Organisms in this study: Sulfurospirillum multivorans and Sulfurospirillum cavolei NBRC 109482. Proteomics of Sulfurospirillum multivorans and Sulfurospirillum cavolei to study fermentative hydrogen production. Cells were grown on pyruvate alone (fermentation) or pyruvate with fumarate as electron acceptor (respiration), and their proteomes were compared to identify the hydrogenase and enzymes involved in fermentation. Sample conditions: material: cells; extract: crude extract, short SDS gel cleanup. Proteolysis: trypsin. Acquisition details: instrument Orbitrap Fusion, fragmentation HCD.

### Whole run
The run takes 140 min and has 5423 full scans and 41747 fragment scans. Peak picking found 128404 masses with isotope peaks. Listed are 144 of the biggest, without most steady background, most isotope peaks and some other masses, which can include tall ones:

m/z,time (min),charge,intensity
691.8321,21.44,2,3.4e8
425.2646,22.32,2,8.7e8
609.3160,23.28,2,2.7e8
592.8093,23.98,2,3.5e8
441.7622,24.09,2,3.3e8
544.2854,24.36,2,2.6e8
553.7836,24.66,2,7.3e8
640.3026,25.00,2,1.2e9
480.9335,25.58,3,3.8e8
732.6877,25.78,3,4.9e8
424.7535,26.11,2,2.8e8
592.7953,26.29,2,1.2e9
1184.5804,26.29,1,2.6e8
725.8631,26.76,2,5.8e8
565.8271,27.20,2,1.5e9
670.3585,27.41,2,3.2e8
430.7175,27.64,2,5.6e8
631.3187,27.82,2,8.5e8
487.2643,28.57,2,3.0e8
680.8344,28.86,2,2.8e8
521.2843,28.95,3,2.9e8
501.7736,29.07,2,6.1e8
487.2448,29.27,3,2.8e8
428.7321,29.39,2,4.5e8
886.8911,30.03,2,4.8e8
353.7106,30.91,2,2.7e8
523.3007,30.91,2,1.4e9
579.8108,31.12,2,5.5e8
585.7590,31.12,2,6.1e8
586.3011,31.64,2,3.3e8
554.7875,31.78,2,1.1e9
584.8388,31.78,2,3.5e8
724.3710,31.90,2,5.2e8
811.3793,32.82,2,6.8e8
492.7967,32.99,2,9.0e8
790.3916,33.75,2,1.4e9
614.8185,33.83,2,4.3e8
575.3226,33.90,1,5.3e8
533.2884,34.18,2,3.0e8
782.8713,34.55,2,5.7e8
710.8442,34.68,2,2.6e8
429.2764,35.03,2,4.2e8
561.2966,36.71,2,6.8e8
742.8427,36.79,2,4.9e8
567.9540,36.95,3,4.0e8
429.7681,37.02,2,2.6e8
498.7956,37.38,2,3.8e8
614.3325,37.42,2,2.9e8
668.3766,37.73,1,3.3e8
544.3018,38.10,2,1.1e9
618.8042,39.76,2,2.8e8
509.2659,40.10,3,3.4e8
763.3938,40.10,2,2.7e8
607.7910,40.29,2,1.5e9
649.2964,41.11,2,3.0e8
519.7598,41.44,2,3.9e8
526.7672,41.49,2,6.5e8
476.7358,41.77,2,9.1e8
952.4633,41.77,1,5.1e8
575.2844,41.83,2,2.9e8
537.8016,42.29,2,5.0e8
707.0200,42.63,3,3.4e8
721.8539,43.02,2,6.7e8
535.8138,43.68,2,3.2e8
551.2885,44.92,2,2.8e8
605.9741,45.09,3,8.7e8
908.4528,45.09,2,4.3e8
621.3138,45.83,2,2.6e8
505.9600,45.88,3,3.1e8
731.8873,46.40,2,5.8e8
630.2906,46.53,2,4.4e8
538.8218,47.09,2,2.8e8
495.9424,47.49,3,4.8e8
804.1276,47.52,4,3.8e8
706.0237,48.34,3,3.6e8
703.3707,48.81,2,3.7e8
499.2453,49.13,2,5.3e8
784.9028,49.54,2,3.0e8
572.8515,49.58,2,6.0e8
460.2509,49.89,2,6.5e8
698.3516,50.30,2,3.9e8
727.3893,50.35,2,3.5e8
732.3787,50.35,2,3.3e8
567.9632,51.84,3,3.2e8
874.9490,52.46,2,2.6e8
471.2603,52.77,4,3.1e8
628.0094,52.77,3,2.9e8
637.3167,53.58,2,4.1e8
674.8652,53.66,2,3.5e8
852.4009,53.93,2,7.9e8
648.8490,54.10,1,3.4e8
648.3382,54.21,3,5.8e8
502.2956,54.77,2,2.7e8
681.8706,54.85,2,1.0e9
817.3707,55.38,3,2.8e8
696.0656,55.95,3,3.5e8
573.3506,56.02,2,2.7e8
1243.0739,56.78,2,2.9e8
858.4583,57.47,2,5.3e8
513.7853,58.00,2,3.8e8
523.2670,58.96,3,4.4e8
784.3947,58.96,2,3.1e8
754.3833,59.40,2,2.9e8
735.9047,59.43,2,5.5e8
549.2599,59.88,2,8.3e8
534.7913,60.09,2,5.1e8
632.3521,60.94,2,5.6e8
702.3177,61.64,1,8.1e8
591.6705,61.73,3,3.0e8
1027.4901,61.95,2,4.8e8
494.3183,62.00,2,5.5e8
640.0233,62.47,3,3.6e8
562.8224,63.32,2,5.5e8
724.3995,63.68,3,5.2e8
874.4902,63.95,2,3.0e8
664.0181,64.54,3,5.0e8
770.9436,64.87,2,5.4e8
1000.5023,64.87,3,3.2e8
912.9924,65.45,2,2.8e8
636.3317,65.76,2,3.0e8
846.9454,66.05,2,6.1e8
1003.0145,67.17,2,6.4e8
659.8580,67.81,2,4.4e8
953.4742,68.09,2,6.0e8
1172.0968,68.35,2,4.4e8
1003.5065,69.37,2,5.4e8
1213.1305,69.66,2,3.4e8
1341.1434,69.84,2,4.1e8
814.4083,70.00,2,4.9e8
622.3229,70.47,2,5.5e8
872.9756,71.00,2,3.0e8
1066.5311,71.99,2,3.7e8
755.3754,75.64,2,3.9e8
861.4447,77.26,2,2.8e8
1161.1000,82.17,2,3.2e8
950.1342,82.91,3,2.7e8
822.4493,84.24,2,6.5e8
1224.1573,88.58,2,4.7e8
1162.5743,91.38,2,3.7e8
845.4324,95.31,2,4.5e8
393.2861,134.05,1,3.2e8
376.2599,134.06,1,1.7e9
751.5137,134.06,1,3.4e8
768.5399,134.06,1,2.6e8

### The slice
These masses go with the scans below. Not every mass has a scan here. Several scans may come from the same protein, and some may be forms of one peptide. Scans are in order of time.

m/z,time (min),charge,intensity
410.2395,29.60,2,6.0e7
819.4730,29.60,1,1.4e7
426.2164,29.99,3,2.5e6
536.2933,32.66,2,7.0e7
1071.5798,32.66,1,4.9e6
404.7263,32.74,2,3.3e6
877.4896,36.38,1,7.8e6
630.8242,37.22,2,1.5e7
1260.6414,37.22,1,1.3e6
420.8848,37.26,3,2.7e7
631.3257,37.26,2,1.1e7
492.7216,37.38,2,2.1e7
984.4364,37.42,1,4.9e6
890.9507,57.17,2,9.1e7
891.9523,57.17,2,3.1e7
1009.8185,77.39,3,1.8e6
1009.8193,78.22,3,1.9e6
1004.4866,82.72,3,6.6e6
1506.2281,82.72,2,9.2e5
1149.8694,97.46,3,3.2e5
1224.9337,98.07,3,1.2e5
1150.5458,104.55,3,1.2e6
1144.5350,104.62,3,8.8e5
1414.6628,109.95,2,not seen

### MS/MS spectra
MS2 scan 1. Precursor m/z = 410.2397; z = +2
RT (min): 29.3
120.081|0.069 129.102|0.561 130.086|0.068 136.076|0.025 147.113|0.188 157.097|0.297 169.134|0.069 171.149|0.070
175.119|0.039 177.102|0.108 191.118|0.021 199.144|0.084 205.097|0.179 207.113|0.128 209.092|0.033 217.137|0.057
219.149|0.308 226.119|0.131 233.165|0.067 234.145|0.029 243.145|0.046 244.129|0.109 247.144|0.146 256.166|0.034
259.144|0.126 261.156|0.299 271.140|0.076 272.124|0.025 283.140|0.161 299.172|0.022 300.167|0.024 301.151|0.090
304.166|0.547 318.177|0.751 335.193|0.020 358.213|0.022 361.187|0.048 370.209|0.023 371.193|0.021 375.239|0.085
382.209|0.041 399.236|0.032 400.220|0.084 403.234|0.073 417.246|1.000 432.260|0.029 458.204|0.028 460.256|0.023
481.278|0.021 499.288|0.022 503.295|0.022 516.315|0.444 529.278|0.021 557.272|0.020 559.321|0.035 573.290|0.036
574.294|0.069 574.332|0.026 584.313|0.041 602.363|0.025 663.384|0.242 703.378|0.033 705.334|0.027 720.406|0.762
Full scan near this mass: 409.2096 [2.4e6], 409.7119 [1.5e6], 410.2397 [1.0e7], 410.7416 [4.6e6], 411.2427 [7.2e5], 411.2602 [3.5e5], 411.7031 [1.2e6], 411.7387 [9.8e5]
Putative peptide: VGFVVGNK
Certainty: 99%
From: Aspartate aminotransferase (SMUL_0229, A0AA86AIW2)
Peak identities: 120.081 imm. F, 129.102 a2, 130.086 y1-NH3, 147.113 y1, 157.097 b2, 171.149 int VV-CO, 177.102 int GF-CO, 199.144 int VV, 205.097 int GF, 219.149 int FV-CO, 243.145 y2-H2O, 244.129 y2-NH3, 247.144 int FV, 256.166 int VVG, 261.156 y2, 271.140 int VGN, 300.167 y3-H2O, 301.151 y3-NH3, 304.166 b3, 318.177 y3, 370.209 int VVGN, 375.239 a4, 399.236 y4-H2O, 400.220 y4-NH3, 403.234 b4, 417.246 y4, 499.288 y5-NH3, 516.315 y5, 559.321 b6, 663.384 y6, 703.378 y7-NH3, 720.406 y7

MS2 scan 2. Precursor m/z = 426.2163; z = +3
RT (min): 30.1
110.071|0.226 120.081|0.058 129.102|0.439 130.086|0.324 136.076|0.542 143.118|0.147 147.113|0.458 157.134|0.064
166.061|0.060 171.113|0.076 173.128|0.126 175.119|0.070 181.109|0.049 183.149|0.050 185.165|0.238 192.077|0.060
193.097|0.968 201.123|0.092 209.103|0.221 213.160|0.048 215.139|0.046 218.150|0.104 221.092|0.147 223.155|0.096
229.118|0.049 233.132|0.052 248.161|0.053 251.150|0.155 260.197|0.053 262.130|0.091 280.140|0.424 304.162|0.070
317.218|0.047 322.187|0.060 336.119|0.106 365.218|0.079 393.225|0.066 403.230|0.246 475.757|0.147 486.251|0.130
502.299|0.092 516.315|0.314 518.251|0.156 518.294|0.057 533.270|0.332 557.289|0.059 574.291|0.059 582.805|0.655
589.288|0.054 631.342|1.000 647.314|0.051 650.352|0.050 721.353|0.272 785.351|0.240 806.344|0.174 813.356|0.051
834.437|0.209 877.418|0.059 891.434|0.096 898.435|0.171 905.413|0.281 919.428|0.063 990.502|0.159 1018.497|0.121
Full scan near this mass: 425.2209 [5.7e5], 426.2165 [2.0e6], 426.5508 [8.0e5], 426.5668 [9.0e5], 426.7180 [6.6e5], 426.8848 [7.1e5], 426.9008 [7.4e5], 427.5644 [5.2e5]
Putative peptide: VAAHLGSM[Oxidation]EFAK
Certainty: 99%
From: Aspartate aminotransferase (SMUL_0229, A0AA86AIW2)
Peak identities: 110.071 imm. H, 120.081 imm. F, 129.102 y1-H2O, 130.086 y1-NH3, 143.118 a2, 147.113 y1, 171.113 b2, 201.123 y2-NH3, 218.150 y2, 365.218 y3, 486.251 y9-CH4SO++, 518.251 y9++, 557.289 y11-CH4SO++, 589.288 y11++, 721.353 y7-CH4SO, 785.351 y7, 834.437 y8-CH4SO, 898.435 y8

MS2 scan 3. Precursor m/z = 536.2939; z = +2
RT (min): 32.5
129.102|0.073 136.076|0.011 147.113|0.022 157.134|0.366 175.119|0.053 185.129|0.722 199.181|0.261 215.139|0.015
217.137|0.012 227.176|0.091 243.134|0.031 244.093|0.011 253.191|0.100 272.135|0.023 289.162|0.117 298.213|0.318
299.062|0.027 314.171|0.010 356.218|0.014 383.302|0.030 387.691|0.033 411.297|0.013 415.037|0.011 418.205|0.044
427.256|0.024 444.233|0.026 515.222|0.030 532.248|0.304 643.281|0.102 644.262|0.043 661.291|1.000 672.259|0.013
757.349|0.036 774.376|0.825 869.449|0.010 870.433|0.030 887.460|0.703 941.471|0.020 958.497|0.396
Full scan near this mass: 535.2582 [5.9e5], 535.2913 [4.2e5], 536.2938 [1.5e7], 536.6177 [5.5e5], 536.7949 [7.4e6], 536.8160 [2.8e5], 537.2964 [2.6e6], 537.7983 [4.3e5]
Putative peptide: IALIENENR
Certainty: 99%
From: Aspartate aminotransferase (SMUL_0229, A0AA86AIW2)
Peak identities: 157.134 a2, 175.119 y1, 185.129 b2, 199.181 int LI-CO, 215.139 int IE-CO, 227.176 int LI, 243.134 int IE, 244.093 int EN, 272.135 y2-NH3, 289.162 y2, 298.213 b3, 356.218 int LIE, 383.302 a4, 387.691 y6++, 411.297 b4, 418.205 y3, 427.256 int ALIE, 444.233 y7++, 515.222 y4-NH3, 532.248 y4, 643.281 y5-H2O, 644.262 y5-NH3, 661.291 y5, 757.349 y6-NH3, 774.376 y6, 869.449 y7-H2O, 870.433 y7-NH3, 887.460 y7, 941.471 y8-NH3, 958.497 y8

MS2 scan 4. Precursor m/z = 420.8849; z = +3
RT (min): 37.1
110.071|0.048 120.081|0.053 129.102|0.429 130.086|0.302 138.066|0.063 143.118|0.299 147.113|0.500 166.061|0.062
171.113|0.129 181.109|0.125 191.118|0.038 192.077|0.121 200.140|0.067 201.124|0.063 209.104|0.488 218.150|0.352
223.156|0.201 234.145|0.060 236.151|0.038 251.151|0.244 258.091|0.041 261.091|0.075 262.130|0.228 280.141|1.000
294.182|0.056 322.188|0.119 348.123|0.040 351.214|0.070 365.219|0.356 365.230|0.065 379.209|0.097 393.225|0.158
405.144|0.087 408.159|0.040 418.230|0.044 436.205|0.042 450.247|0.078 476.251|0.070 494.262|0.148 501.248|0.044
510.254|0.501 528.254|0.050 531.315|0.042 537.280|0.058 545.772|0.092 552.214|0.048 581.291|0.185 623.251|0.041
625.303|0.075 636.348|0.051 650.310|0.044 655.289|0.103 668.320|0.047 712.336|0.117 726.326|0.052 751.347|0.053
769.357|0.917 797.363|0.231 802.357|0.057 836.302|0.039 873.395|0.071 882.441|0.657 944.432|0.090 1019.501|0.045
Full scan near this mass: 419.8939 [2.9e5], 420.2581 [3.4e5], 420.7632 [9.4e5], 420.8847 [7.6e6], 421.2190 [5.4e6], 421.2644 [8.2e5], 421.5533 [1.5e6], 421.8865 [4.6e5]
Against scan 2, the neutral mass is about 15.99 Da lighter. The peaks in common include that scan's b2, y1, y2 and y3. Shifted by that mass, divided by the ion's charge: that scan's y7 to 769.357, y8 to 882.441, y9++ to 510.254, y11++ to 581.291.
Putative peptide: VAAHLGSMEFAK
Certainty: 99%
From: Aspartate aminotransferase (SMUL_0229, A0AA86AIW2)
Peak identities: 110.071 imm. H, 120.081 imm. F, 129.102 y1-H2O, 130.086 y1-NH3, 143.118 a2, 147.113 y1, 171.113 b2, 181.109 int AH-CO, 200.140 y2-H2O, 201.124 y2-NH3, 209.104 int AH, 218.150 y2, 223.156 int HL-CO, 251.151 int HL, 261.091 int ME, 280.141 int AAH, 322.188 int AHL, 348.123 int SME, 351.214 a4, 365.219 y3, 379.209 b4, 393.225 int AAHL, 405.144 int GSME, 408.159 int MEF, 476.251 y4-H2O, 494.262 y4, 501.248 y9-H2O++, 510.254 y9++, 545.772 y10++, 581.291 y11++, 625.303 y5, 636.348 b7, 712.336 y6, 751.347 y7-H2O, 769.357 y7, 882.441 y8, 1019.501 y9

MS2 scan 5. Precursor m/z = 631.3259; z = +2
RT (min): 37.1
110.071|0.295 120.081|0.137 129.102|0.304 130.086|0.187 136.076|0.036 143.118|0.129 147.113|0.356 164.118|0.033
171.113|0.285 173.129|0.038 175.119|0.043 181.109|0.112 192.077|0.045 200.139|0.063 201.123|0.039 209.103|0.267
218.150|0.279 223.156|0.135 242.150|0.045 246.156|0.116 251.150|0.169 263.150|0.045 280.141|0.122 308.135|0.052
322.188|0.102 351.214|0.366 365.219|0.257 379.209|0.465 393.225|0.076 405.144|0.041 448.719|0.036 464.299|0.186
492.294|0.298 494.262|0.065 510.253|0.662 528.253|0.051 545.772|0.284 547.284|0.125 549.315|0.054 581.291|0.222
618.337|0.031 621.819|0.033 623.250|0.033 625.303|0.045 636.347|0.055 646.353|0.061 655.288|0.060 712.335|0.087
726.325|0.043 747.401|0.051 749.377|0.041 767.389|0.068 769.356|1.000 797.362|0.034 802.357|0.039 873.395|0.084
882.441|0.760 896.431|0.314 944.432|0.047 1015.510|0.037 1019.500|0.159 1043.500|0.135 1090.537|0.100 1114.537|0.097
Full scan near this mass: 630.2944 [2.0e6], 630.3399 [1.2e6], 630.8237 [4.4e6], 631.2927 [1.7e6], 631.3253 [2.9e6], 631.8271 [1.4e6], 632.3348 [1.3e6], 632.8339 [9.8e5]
Putative peptide: VAAHLGSMEFAK at M+1
Certainty: 99%
From: Aspartate aminotransferase (SMUL_0229, A0AA86AIW2)
Peak identities: 110.071 imm. H, 120.081 imm. F, 129.102 y1-H2O, 130.086 y1-NH3, 143.118 a2, 147.113 y1, 171.113 b2, 181.109 int AH-CO, 200.139 y2-H2O, 201.123 y2-NH3, 209.103 int AH, 218.150 y2, 223.156 int HL-CO, 242.150 b3, 251.150 int HL, 280.141 int AAH, 322.188 int AHL, 351.214 a4, 365.219 y3, 379.209 b4, 393.225 int AAHL, 405.144 int GSME, 448.719 b9++, 464.299 a5, 492.294 b5, 494.262 y4, 510.253 y9++, 545.772 y10++, 549.315 b6, 581.291 y11++, 618.337 b7-H2O, 621.819 precursor-H2O++, 625.303 y5, 636.347 b7, 712.335 y6, 749.377 b8-H2O, 767.389 b8, 769.356 y7, 882.441 y8, 896.431 b9, 1015.510 a10, 1019.500 y9, 1043.500 b10, 1090.537 y10, 1114.537 b11

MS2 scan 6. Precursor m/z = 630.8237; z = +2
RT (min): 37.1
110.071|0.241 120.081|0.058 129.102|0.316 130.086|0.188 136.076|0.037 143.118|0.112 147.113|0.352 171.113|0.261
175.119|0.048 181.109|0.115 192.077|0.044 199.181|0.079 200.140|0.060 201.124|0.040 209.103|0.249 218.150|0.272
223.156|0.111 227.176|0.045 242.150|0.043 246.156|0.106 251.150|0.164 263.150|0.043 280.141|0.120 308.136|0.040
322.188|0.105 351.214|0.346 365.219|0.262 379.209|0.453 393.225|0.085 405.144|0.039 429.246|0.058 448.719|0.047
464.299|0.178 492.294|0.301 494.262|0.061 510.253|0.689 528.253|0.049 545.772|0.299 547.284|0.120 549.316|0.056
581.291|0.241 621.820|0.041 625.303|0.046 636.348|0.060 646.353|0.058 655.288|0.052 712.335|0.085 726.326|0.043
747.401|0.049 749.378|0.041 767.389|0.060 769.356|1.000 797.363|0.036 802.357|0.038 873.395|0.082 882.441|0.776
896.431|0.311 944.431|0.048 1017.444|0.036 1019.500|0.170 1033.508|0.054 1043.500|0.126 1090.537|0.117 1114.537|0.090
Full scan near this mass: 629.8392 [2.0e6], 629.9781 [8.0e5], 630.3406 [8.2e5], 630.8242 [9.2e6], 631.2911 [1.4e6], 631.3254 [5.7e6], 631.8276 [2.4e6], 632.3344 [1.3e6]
Same neutral mass as scan 4, at another charge and at about the same time. Shared peaks include that scan's y5, y6, y7, y8, y9, y9++, y10++ and y11++.
Putative peptide: VAAHLGSMEFAK
Certainty: 99%
From: Aspartate aminotransferase (SMUL_0229, A0AA86AIW2)
Peak identities: 110.071 imm. H, 120.081 imm. F, 129.102 y1-H2O, 130.086 y1-NH3, 143.118 a2, 147.113 y1, 171.113 b2, 181.109 int AH-CO, 200.140 y2-H2O, 201.124 y2-NH3, 209.103 int AH, 218.150 y2, 223.156 int HL-CO, 242.150 b3, 251.150 int HL, 280.141 int AAH, 322.188 int AHL, 351.214 a4, 365.219 y3, 379.209 b4, 393.225 int AAHL, 405.144 int GSME, 448.719 b9++, 464.299 a5, 492.294 b5, 494.262 y4, 510.253 y9++, 545.772 y10++, 549.316 b6, 581.291 y11++, 621.820 precursor-H2O++, 625.303 y5, 636.348 b7, 712.335 y6, 749.378 b8-H2O, 767.389 b8, 769.356 y7, 882.441 y8, 896.431 b9, 1019.500 y9, 1043.500 b10, 1090.537 y10, 1114.537 b11

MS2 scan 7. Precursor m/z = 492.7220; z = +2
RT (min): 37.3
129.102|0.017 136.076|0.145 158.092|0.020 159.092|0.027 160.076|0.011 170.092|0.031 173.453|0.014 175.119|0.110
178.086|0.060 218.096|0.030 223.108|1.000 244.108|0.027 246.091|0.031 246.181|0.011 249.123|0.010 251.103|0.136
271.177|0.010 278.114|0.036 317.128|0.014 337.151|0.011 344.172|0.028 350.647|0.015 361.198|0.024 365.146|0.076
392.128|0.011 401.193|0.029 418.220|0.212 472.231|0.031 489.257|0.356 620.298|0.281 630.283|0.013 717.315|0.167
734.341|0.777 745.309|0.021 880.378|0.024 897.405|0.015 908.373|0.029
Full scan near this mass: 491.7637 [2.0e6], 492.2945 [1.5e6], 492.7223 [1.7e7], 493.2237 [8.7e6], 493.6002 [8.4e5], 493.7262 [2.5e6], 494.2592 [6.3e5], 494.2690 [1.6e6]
Putative peptide: SYNMAGWR
Certainty: 99%
From: Aspartate aminotransferase (SMUL_0229, A0AA86AIW2)
Peak identities: 136.076 imm. Y, 158.092 y1-NH3, 159.092 imm. W, 175.119 y1, 218.096 int NM-CO, 223.108 a2, 244.108 int GW, 246.091 int NM, 251.103 b2, 278.114 int YN, 317.128 int NMA, 337.151 a3, 344.172 y2-NH3, 361.198 y2, 365.146 b3, 401.193 y3-NH3, 418.220 y3, 472.231 y4-NH3, 489.257 y4, 620.298 y5, 717.315 y6-NH3, 734.341 y6, 880.378 y7-NH3, 897.405 y7

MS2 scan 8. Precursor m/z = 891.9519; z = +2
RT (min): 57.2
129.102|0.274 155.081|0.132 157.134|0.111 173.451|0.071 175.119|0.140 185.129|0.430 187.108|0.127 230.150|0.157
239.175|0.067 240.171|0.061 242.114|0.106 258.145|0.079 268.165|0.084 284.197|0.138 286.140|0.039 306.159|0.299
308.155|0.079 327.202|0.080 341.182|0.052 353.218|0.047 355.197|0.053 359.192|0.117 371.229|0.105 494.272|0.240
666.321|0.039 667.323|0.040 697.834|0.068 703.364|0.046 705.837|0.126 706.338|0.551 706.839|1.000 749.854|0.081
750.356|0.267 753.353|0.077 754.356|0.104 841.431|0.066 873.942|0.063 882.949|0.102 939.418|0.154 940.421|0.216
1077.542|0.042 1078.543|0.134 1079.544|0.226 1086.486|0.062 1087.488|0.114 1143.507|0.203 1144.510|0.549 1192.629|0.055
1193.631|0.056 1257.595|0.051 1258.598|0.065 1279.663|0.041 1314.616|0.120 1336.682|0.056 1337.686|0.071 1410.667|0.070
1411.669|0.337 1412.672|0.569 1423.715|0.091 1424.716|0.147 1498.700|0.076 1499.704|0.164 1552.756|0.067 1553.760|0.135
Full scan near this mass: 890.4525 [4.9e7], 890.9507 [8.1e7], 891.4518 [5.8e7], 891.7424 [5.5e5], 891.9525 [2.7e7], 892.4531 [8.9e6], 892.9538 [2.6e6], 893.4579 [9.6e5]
Putative peptide: IAVSPGIGFGESGDGYVR at M+2
Certainty: 99%
From: Aspartate aminotransferase (SMUL_0229, A0AA86AIW2)
Peak identities: 157.134 a2, 175.119 y1, 185.129 b2, 242.114 int SPG, 258.145 int AVS, 268.165 int PGI, 284.197 b3, 341.182 int VSPG, 353.218 b4-H2O, 355.197 int AVSP, 371.229 b4, 494.272 y4, 666.321 y6, 667.323 y6 13C, 705.837 y14++, 706.338 y14++ 13C, 706.839 y14++ 13C2, 753.353 y7, 754.356 y7 13C, 939.418 y9, 940.421 y9 13C, 1086.486 y10, 1087.488 y10 13C, 1143.507 y11, 1144.510 y11 13C, 1410.667 y14, 1411.669 y14 13C, 1412.672 y14 13C2

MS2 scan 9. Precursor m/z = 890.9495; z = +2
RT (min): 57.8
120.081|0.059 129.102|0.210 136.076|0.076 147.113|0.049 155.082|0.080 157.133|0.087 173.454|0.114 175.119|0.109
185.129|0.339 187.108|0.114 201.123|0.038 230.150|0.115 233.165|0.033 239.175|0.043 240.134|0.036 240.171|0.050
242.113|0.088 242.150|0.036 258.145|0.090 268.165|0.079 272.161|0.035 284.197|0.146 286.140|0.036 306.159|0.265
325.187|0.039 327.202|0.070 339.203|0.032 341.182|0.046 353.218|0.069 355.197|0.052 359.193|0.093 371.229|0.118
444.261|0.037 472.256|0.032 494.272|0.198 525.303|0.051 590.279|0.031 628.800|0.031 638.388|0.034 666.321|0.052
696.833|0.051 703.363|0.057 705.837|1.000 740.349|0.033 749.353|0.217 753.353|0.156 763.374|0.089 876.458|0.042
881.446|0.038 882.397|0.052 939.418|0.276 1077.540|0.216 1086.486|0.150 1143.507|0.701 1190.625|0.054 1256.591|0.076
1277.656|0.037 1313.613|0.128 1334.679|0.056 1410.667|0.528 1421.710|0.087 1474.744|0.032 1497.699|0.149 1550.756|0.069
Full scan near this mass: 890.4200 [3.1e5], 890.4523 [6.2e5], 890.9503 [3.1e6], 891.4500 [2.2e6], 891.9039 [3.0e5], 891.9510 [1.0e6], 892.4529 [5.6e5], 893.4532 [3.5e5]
Putative peptide: IAVSPGIGFGESGDGYVR
Certainty: 99%
From: Aspartate aminotransferase (SMUL_0229, A0AA86AIW2)
Peak identities: 120.081 imm. F, 136.076 imm. Y, 155.082 int PG, 157.133 a2, 175.119 y1, 185.129 b2, 187.108 int VS, 240.134 int AVS-H2O, 242.113 int SPG, 258.145 int AVS, 268.165 int PGI, 284.197 b3, 325.187 int PGIG, 341.182 int VSPG, 353.218 b4-H2O, 355.197 int AVSP, 371.229 b4, 472.256 int PGIGF, 494.272 y4, 525.303 b6, 628.800 y12++, 638.388 b7, 666.321 y6, 696.833 y14-H2O++, 705.837 y14++, 740.349 y15-H2O++, 749.353 y15++, 753.353 y7, 882.397 y8, 939.418 y9, 1086.486 y10, 1143.507 y11, 1256.591 y12, 1313.613 y13, 1410.667 y14, 1497.699 y15

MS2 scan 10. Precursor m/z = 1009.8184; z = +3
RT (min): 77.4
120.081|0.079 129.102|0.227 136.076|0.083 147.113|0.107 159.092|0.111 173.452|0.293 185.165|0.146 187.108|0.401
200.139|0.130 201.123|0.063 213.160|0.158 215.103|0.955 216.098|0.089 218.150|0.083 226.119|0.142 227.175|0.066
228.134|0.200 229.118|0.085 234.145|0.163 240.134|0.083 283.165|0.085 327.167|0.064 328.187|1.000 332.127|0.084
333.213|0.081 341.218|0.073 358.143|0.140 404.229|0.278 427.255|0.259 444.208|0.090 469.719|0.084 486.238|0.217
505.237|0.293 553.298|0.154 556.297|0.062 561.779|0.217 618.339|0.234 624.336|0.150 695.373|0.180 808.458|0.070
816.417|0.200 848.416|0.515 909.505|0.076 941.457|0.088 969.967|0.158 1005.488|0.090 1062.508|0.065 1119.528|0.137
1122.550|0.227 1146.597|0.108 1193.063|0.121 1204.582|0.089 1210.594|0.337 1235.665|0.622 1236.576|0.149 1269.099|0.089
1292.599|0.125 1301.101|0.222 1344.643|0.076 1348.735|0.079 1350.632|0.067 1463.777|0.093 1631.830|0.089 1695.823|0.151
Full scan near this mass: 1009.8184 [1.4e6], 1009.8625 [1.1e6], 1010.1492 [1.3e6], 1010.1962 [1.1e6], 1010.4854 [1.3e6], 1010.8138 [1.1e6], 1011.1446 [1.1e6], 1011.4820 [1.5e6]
Putative peptide: DVLVESFNNAGWPMEKPQSTM[Oxidation]FVWAK
Certainty: 98%
From: Aspartate aminotransferase (SMUL_0229, A0AA86AIW2)
Peak identities: 120.081 imm. F, 129.102 y1-H2O, 147.113 y1, 159.092 imm. W, 185.165 int VL-CO, 187.108 a2, 200.139 y2-H2O, 201.123 y2-NH3, 213.160 int VL, 215.103 b2, 216.098 int QS, 218.150 y2, 226.119 int PQ, 229.118 int VE, 328.187 b3, 358.143 int PME, 404.229 y3, 427.255 b4, 486.238 int PMEK, 556.297 b5, 816.417 y14-CH4SO++, 848.416 y14++, 941.457 y15++, 969.967 y16++, 1005.488 y17++, 1062.508 y18++, 1119.528 y19++, 1146.597 y10-CH4SO, 1193.063 y20++, 1204.582 y21-CH4SO++, 1210.594 y10, 1236.576 y21++, 1269.099 y22-CH4SO++, 1301.101 y22++, 1350.632 y23++, 1631.830 y14-CH4SO, 1695.823 y14
Further peaks fit a co-eluting peptide: M[Oxidation]IKESFEGALLLNTDLPQTTLAAGYVSK, 3+, precursor 1009.53. Ions: 234.145 y2, 333.213 y3, 553.298 y5, 624.336 y6, 695.373 y7, 808.458 y8, 909.505 y9, 1122.550 b10, 1235.665 y12, 1463.777 y14

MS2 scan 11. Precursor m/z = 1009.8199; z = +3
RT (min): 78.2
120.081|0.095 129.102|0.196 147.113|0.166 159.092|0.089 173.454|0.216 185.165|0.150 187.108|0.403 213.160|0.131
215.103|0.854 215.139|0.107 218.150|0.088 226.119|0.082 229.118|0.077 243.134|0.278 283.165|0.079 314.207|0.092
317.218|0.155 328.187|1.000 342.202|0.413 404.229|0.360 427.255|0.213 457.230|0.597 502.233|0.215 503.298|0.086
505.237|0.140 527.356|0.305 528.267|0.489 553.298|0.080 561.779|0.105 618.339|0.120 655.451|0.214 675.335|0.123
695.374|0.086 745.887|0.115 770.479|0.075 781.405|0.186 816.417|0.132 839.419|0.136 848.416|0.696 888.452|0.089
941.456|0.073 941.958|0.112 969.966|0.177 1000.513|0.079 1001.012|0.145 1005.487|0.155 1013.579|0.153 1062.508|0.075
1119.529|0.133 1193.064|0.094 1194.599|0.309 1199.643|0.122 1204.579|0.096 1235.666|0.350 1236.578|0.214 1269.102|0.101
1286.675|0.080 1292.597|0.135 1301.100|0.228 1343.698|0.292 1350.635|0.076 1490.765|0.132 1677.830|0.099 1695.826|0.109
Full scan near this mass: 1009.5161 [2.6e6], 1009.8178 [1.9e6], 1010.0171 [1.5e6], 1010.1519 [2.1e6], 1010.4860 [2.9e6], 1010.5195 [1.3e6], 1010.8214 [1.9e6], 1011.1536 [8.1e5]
Same precursor as scan 10. A modification may sit on another residue here, which would move the fragments between the two sites. The peaks in common include scan 10's y16++, y17++, y18++, y19++, y20++, y21++, y22++ and y23++.
Putative peptide: DVLVESFNNAGWPM[Oxidation]EKPQSTMFVWAK
Certainty: 99%
From: Aspartate aminotransferase (SMUL_0229, A0AA86AIW2)
Peak identities: 120.081 imm. F, 129.102 y1-H2O, 147.113 y1, 159.092 imm. W, 185.165 int VL-CO, 187.108 a2, 213.160 int VL, 215.103 b2, 218.150 y2, 226.119 int PQ, 229.118 int VE, 328.187 b3, 342.202 int LVE, 404.229 y3, 427.255 b4, 502.233 int PM[Oxidation]EK, 503.298 y4, 781.405 y6, 816.417 y14-CH4SO++, 848.416 y14++, 941.456 y15++, 941.958 y15++ 13C, 969.966 y16++, 1005.487 y17++, 1062.508 y18++, 1119.529 y19++, 1193.064 y20++, 1194.599 y10, 1204.579 y21-CH4SO++, 1236.578 y21++, 1269.102 y22-CH4SO++, 1292.597 y22-NH3++, 1301.100 y22++, 1350.635 y23++, 1695.826 y14

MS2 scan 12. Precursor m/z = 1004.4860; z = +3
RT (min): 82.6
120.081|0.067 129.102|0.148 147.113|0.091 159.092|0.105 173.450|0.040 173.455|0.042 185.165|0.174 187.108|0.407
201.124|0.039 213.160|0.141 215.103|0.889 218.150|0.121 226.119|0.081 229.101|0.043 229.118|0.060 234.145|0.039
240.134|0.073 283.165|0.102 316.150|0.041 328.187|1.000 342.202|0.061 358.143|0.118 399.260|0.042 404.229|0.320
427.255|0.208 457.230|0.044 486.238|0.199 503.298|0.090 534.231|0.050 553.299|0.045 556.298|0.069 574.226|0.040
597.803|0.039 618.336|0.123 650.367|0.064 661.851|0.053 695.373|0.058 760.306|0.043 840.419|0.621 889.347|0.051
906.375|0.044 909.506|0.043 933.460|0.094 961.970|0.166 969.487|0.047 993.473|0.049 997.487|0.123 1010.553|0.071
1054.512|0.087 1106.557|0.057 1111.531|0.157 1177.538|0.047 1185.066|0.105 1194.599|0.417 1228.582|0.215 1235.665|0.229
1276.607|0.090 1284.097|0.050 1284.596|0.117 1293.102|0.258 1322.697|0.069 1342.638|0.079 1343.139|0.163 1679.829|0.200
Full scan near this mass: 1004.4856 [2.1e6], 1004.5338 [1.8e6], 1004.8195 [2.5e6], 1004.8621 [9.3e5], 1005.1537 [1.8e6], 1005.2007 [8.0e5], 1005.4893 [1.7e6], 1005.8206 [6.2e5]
Relative to scan 10, the neutral mass is about 16.00 Da lighter. The peaks in common include that scan's b2, b3, b4, b5, y1, y2 and y3. Moved by the same mass, divided by the ion's charge: that scan's y10 to 1194.599, y14 to 1679.829, y14++ to 840.419, y15++ to 933.460, y16++ to 961.970.
Putative peptide: DVLVESFNNAGWPMEKPQSTMFVWAK
Certainty: 99%
From: Aspartate aminotransferase (SMUL_0229, A0AA86AIW2)
Peak identities: 120.081 imm. F, 129.102 y1-H2O, 147.113 y1, 159.092 imm. W, 185.165 int VL-CO, 187.108 a2, 201.124 y2-NH3, 213.160 int VL, 215.103 b2, 218.150 y2, 226.119 int PQ, 229.101 int PM, 229.118 int VE, 316.150 int VES, 328.187 b3, 342.202 int LVE, 358.143 int PME, 399.260 a4, 404.229 y3, 427.255 b4, 486.238 int PMEK, 503.298 y4, 556.298 b5, 597.803 y10++, 650.367 y5, 661.851 y11++, 840.419 y14++, 933.460 y15++, 961.970 y16++, 969.487 y8, 997.487 y17++, 1054.512 y18++, 1111.531 y19++, 1185.066 y20++, 1194.599 y10, 1228.582 y21++, 1284.097 y22-H2O++, 1284.596 y22-NH3++, 1293.102 y22++, 1322.697 y11, 1342.638 y23++, 1343.139 y23++ 13C, 1679.829 y14

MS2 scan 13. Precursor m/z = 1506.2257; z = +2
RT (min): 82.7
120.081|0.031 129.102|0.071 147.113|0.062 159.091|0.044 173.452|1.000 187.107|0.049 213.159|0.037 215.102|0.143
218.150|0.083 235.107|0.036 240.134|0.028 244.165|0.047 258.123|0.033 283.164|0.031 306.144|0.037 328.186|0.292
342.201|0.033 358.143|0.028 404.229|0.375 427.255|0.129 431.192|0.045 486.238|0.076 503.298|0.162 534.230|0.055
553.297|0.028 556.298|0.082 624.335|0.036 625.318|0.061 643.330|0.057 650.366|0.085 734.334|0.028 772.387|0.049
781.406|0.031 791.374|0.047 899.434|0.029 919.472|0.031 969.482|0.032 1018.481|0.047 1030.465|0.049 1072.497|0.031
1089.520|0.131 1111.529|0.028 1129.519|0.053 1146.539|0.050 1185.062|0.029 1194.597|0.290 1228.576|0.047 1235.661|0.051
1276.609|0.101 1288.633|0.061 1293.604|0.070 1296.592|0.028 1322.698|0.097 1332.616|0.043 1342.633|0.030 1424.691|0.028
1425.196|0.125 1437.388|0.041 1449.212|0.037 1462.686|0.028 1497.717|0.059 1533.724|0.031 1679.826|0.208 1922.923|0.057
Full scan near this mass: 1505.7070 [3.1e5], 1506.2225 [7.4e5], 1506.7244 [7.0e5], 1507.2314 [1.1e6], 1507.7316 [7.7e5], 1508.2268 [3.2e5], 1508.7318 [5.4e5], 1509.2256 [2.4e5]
The same neutral mass as scan 12, at another charge and at about the same time. Shared peaks include that scan's y8, y10, y11, y14, y19++, y20++, y21++ and y23++.
Putative peptide: DVLVESFNNAGWPMEKPQSTMFVWAK
Certainty: 99%
From: Aspartate aminotransferase (SMUL_0229, A0AA86AIW2)
Peak identities: 120.081 imm. F, 129.102 y1-H2O, 147.113 y1, 159.091 imm. W, 187.107 a2, 213.159 int VL, 215.102 b2, 218.150 y2, 235.107 int SF, 258.123 int WA, 328.186 b3, 342.201 int LVE, 358.143 int PME, 404.229 y3, 427.255 b4, 486.238 int PMEK, 503.298 y4, 556.298 b5, 625.318 b6-H2O, 643.330 b6, 650.366 y5, 772.387 b7-H2O, 781.406 y6, 969.482 y8, 1018.481 b9, 1072.497 b10-NH3, 1089.520 b10, 1111.529 y19++, 1129.519 b11-NH3, 1146.539 b11, 1185.062 y20++, 1194.597 y10, 1228.576 y21++, 1322.698 y11, 1332.616 b12, 1342.633 y23++, 1497.717 precursor-NH3++, 1679.826 y14, 1922.923 y16

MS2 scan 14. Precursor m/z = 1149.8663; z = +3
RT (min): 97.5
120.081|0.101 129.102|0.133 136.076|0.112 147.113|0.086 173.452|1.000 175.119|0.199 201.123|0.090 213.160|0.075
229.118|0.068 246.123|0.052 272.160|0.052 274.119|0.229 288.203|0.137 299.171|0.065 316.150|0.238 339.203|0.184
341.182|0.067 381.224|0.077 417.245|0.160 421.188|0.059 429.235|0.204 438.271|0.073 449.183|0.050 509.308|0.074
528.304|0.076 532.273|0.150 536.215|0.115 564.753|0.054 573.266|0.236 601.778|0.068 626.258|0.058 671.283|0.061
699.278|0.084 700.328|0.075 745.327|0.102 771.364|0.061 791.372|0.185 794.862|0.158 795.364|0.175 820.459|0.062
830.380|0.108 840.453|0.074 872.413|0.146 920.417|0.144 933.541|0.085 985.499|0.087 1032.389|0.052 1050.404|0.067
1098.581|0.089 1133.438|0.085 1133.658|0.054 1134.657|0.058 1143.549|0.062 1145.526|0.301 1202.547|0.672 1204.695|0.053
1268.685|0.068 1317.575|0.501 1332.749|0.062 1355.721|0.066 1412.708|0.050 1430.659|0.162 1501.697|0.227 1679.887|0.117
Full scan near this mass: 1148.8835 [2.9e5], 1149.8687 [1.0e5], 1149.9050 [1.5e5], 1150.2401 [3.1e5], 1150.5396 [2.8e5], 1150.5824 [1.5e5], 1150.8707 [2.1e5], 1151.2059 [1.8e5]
Putative peptide: SWFDYGM[Oxidation]FTPIQVASTVALDGPQEC[Carbamidomethyl]VDEIR
Certainty: 99%
From: Aspartate aminotransferase (SMUL_0229, A0AA86AIW2)
Peak identities: 120.081 imm. F, 136.076 imm. Y, 175.119 y1, 201.123 int TV, 229.118 int LD, 246.123 a2, 272.160 int TVA, 274.119 b2, 288.203 y2, 299.171 int QVA, 339.203 int PIQ, 417.245 y3, 421.188 b3, 438.271 int PIQV, 449.183 int WFD, 509.308 int PIQVA, 532.273 y4, 536.215 b4, 564.753 y9-NH3++, 573.266 y9++, 601.778 y10++, 671.283 a5, 699.278 b5, 791.372 y6, 920.417 y7, 1032.389 b8-H2O, 1050.404 b8, 1133.438 b9-H2O, 1145.526 y9, 1202.547 y10, 1317.575 y11, 1430.659 y12, 1501.697 y13

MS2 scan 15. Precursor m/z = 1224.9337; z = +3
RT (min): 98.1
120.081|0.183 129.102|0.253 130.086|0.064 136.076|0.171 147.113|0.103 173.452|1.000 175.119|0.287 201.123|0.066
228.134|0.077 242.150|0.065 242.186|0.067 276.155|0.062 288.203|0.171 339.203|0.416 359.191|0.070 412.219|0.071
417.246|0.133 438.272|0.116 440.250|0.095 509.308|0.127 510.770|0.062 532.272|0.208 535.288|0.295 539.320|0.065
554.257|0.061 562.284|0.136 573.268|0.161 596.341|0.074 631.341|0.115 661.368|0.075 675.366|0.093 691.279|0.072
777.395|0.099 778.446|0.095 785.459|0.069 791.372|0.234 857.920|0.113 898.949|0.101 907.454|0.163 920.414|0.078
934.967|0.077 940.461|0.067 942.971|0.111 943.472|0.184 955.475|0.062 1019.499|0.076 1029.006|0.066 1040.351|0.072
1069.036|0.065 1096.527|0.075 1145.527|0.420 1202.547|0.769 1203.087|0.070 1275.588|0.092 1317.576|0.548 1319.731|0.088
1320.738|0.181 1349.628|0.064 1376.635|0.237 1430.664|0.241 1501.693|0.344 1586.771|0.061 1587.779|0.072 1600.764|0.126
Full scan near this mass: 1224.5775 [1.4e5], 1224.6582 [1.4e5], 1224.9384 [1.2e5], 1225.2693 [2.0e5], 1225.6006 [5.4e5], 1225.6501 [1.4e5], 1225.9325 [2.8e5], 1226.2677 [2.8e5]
Against scan 14, this peptide measures about 225.20 Da heavier. The peaks in common include scan 14's y6, y7, y9, y9++, y10, y11, y12 and y13. Shifted by that mass: scan 14's b8 to 1275.588 (b10 here).
Putative peptide: IKSWFDYGMFTPIQVASTVALDGPQEC[Carbamidomethyl]VDEIR
Certainty: 99%
From: Aspartate aminotransferase (SMUL_0229, A0AA86AIW2)
Peak identities: 120.081 imm. F, 136.076 imm. Y, 175.119 y1, 201.123 int TV, 228.134 int QV, 242.150 int IQ, 242.186 b2, 288.203 y2, 339.203 int PIQ, 359.191 int VAST, 417.246 y3, 438.272 int PIQV, 440.250 int TPIQ, 509.308 int PIQVA, 532.272 y4, 573.268 y9++, 596.341 int PIQVAS, 631.341 y5, 777.395 b6, 791.372 y6, 857.920 b14++, 907.454 b15++, 920.414 y7, 940.461 b7, 942.971 b16++, 943.472 b16++ 13C, 1145.527 y9, 1202.547 y10, 1275.588 b10, 1317.576 y11, 1376.635 b11, 1430.664 y12, 1501.693 y13, 1586.771 b13, 1587.779 b13 13C, 1600.764 y14

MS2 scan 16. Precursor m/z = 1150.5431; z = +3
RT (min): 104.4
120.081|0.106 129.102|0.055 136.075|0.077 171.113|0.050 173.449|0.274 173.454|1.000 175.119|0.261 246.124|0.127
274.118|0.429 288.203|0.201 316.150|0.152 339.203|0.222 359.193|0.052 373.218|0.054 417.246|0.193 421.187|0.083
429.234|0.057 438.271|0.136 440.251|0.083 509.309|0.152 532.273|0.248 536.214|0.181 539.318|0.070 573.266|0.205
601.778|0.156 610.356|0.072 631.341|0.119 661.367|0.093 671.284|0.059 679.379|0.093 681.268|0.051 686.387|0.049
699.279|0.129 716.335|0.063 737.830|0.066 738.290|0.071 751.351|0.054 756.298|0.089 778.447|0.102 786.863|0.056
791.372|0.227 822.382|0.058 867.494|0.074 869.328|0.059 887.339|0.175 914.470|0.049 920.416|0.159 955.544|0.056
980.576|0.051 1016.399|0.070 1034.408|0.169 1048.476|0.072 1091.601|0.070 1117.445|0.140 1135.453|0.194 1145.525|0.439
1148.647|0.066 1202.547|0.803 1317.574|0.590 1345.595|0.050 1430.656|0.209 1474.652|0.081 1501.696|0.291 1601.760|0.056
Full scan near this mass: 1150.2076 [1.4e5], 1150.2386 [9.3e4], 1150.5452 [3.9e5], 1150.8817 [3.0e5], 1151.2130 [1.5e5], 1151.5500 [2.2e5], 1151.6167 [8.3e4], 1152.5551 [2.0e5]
Putative peptide: SWFDYGMFTP[Oxidation]IQVASTVALDGPQEC[Carbamidomethyl]VDEIR at M+2
Certainty: 90%
From: Aspartate aminotransferase (SMUL_0229, A0AA86AIW2)
Peak identities: 120.081 imm. F, 136.075 imm. Y, 171.113 int VA, 175.119 y1, 246.124 a2, 274.118 b2, 288.203 y2, 359.193 int VAST, 417.246 y3, 421.187 b3, 532.273 y4, 536.214 b4, 573.266 y9++, 601.778 y10++, 631.341 y5, 671.284 a5, 681.268 b5-H2O, 699.279 b5, 738.290 b6-H2O, 751.351 y13++, 756.298 b6, 791.372 y6, 869.328 b7-H2O, 887.339 b7, 920.416 y7, 1016.399 b8-H2O, 1034.408 b8, 1048.476 y8, 1117.445 b9-H2O, 1135.453 b9, 1145.525 y9, 1202.547 y10, 1317.574 y11, 1430.656 y12, 1501.696 y13

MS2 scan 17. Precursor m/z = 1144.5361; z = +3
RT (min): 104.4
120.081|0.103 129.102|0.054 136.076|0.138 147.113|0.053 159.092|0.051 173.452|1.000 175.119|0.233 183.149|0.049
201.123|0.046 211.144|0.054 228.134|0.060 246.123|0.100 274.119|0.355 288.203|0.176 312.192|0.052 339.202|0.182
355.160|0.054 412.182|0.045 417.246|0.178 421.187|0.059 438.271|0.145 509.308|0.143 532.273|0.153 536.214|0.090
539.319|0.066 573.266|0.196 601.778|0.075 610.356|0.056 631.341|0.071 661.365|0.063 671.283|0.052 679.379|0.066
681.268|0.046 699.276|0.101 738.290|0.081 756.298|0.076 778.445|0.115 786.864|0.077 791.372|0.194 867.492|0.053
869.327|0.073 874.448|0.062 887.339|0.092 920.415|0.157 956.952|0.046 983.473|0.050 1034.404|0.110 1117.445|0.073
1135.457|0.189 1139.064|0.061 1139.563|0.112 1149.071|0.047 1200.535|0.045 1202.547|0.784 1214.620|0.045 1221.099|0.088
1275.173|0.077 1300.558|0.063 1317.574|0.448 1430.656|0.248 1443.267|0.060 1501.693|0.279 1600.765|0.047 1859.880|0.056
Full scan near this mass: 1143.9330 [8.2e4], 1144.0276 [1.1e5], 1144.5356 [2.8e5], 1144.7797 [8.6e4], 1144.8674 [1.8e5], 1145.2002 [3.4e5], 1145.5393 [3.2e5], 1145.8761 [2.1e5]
Compared with scan 14, this peptide measures about 15.99 Da lighter. Recurring here: scan 14's y6, y7, y9++, y10, y10++, y11, y12 and y13. Moved by the same mass: scan 14's b8 to 1034.404.
Putative peptide: SWFDYGMFTPIQVASTVALDGPQEC[Carbamidomethyl]VDEIR
Certainty: 99%
From: Aspartate aminotransferase (SMUL_0229, A0AA86AIW2)
Peak identities: 120.081 imm. F, 136.076 imm. Y, 159.092 imm. W, 175.119 y1, 183.149 int PI-CO, 201.123 int TV, 211.144 int PI, 228.134 int QV, 246.123 a2, 274.119 b2, 288.203 y2, 312.192 int TPI, 339.202 int PIQ, 355.160 int PQE, 412.182 int GPQE, 417.246 y3, 421.187 b3, 438.271 int PIQV, 509.308 int PIQVA, 532.273 y4, 536.214 b4, 573.266 y9++, 601.778 y10++, 631.341 y5, 671.283 a5, 681.268 b5-H2O, 699.276 b5, 738.290 b6-H2O, 756.298 b6, 791.372 y6, 869.327 b7-H2O, 887.339 b7, 920.415 y7, 1034.404 b8, 1117.445 b9-H2O, 1135.457 b9, 1149.071 y21++, 1202.547 y10, 1300.558 y11-NH3, 1317.574 y11, 1430.656 y12, 1501.693 y13, 1600.765 y14, 1859.880 y17

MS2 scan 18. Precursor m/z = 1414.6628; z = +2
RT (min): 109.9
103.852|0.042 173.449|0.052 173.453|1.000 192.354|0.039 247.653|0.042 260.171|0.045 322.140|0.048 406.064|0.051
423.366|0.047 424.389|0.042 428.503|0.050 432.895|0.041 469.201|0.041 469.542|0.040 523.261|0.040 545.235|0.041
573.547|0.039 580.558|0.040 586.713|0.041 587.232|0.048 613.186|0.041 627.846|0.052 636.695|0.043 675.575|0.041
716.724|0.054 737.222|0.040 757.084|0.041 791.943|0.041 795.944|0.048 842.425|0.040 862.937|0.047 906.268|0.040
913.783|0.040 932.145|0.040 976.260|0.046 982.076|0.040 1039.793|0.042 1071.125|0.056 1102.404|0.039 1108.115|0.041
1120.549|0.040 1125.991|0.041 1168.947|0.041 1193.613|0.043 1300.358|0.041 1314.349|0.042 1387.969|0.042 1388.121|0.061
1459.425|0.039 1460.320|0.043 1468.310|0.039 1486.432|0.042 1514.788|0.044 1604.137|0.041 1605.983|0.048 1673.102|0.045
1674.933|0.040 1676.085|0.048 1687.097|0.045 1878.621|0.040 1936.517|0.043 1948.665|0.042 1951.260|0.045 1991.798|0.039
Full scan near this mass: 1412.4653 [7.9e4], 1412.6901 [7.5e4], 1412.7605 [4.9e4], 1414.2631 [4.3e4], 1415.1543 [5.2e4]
Putative peptide: no confident match

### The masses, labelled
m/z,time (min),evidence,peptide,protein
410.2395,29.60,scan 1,VGFVVGNK,Aspartate aminotransferase (A0AA86AIW2)
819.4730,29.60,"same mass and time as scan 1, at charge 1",VGFVVGNK,Aspartate aminotransferase (A0AA86AIW2)
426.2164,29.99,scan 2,VAAHLGSM[Oxidation]EFAK,Aspartate aminotransferase (A0AA86AIW2)
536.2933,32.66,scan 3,IALIENENR,Aspartate aminotransferase (A0AA86AIW2)
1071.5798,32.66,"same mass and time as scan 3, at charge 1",IALIENENR,Aspartate aminotransferase (A0AA86AIW2)
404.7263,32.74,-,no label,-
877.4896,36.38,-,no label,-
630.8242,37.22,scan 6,VAAHLGSMEFAK,Aspartate aminotransferase (A0AA86AIW2)
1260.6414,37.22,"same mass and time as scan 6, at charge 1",VAAHLGSMEFAK,Aspartate aminotransferase (A0AA86AIW2)
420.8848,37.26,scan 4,VAAHLGSMEFAK,Aspartate aminotransferase (A0AA86AIW2)
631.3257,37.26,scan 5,VAAHLGSMEFAK at M+1,Aspartate aminotransferase (A0AA86AIW2)
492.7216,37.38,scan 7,SYNMAGWR,Aspartate aminotransferase (A0AA86AIW2)
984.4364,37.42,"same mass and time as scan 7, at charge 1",SYNMAGWR,Aspartate aminotransferase (A0AA86AIW2)
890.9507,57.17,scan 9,IAVSPGIGFGESGDGYVR,Aspartate aminotransferase (A0AA86AIW2)
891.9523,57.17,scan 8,IAVSPGIGFGESGDGYVR at M+2,Aspartate aminotransferase (A0AA86AIW2)
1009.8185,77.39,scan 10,DVLVESFNNAGWPMEKPQSTM[Oxidation]FVWAK,Aspartate aminotransferase (A0AA86AIW2)
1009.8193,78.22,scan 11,DVLVESFNNAGWPM[Oxidation]EKPQSTMFVWAK,Aspartate aminotransferase (A0AA86AIW2)
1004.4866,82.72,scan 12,DVLVESFNNAGWPMEKPQSTMFVWAK,Aspartate aminotransferase (A0AA86AIW2)
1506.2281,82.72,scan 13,DVLVESFNNAGWPMEKPQSTMFVWAK,Aspartate aminotransferase (A0AA86AIW2)
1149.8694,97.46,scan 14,SWFDYGM[Oxidation]FTPIQVASTVALDGPQEC[Carbamidomethyl]VDEIR,Aspartate aminotransferase (A0AA86AIW2)
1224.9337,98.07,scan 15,IKSWFDYGMFTPIQVASTVALDGPQEC[Carbamidomethyl]VDEIR,Aspartate aminotransferase (A0AA86AIW2)
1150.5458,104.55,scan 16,SWFDYGMFTP[Oxidation]IQVASTVALDGPQEC[Carbamidomethyl]VDEIR at M+2,Aspartate aminotransferase (A0AA86AIW2)
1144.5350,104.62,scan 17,SWFDYGMFTPIQVASTVALDGPQEC[Carbamidomethyl]VDEIR,Aspartate aminotransferase (A0AA86AIW2)
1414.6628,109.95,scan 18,no label,-

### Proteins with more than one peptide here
- Scans 1, 2, 3, 4, 5, 6, 7, 8, 9, 10, 11, 12, 13, 14, 15, 16 and 17: 8 peptides of Aspartate aminotransferase (SMUL_0229, A0AA86AIW2). These scans cover residues 249-264, 273-304, 312-337, 341-352 and 360-386 of its 403 residues.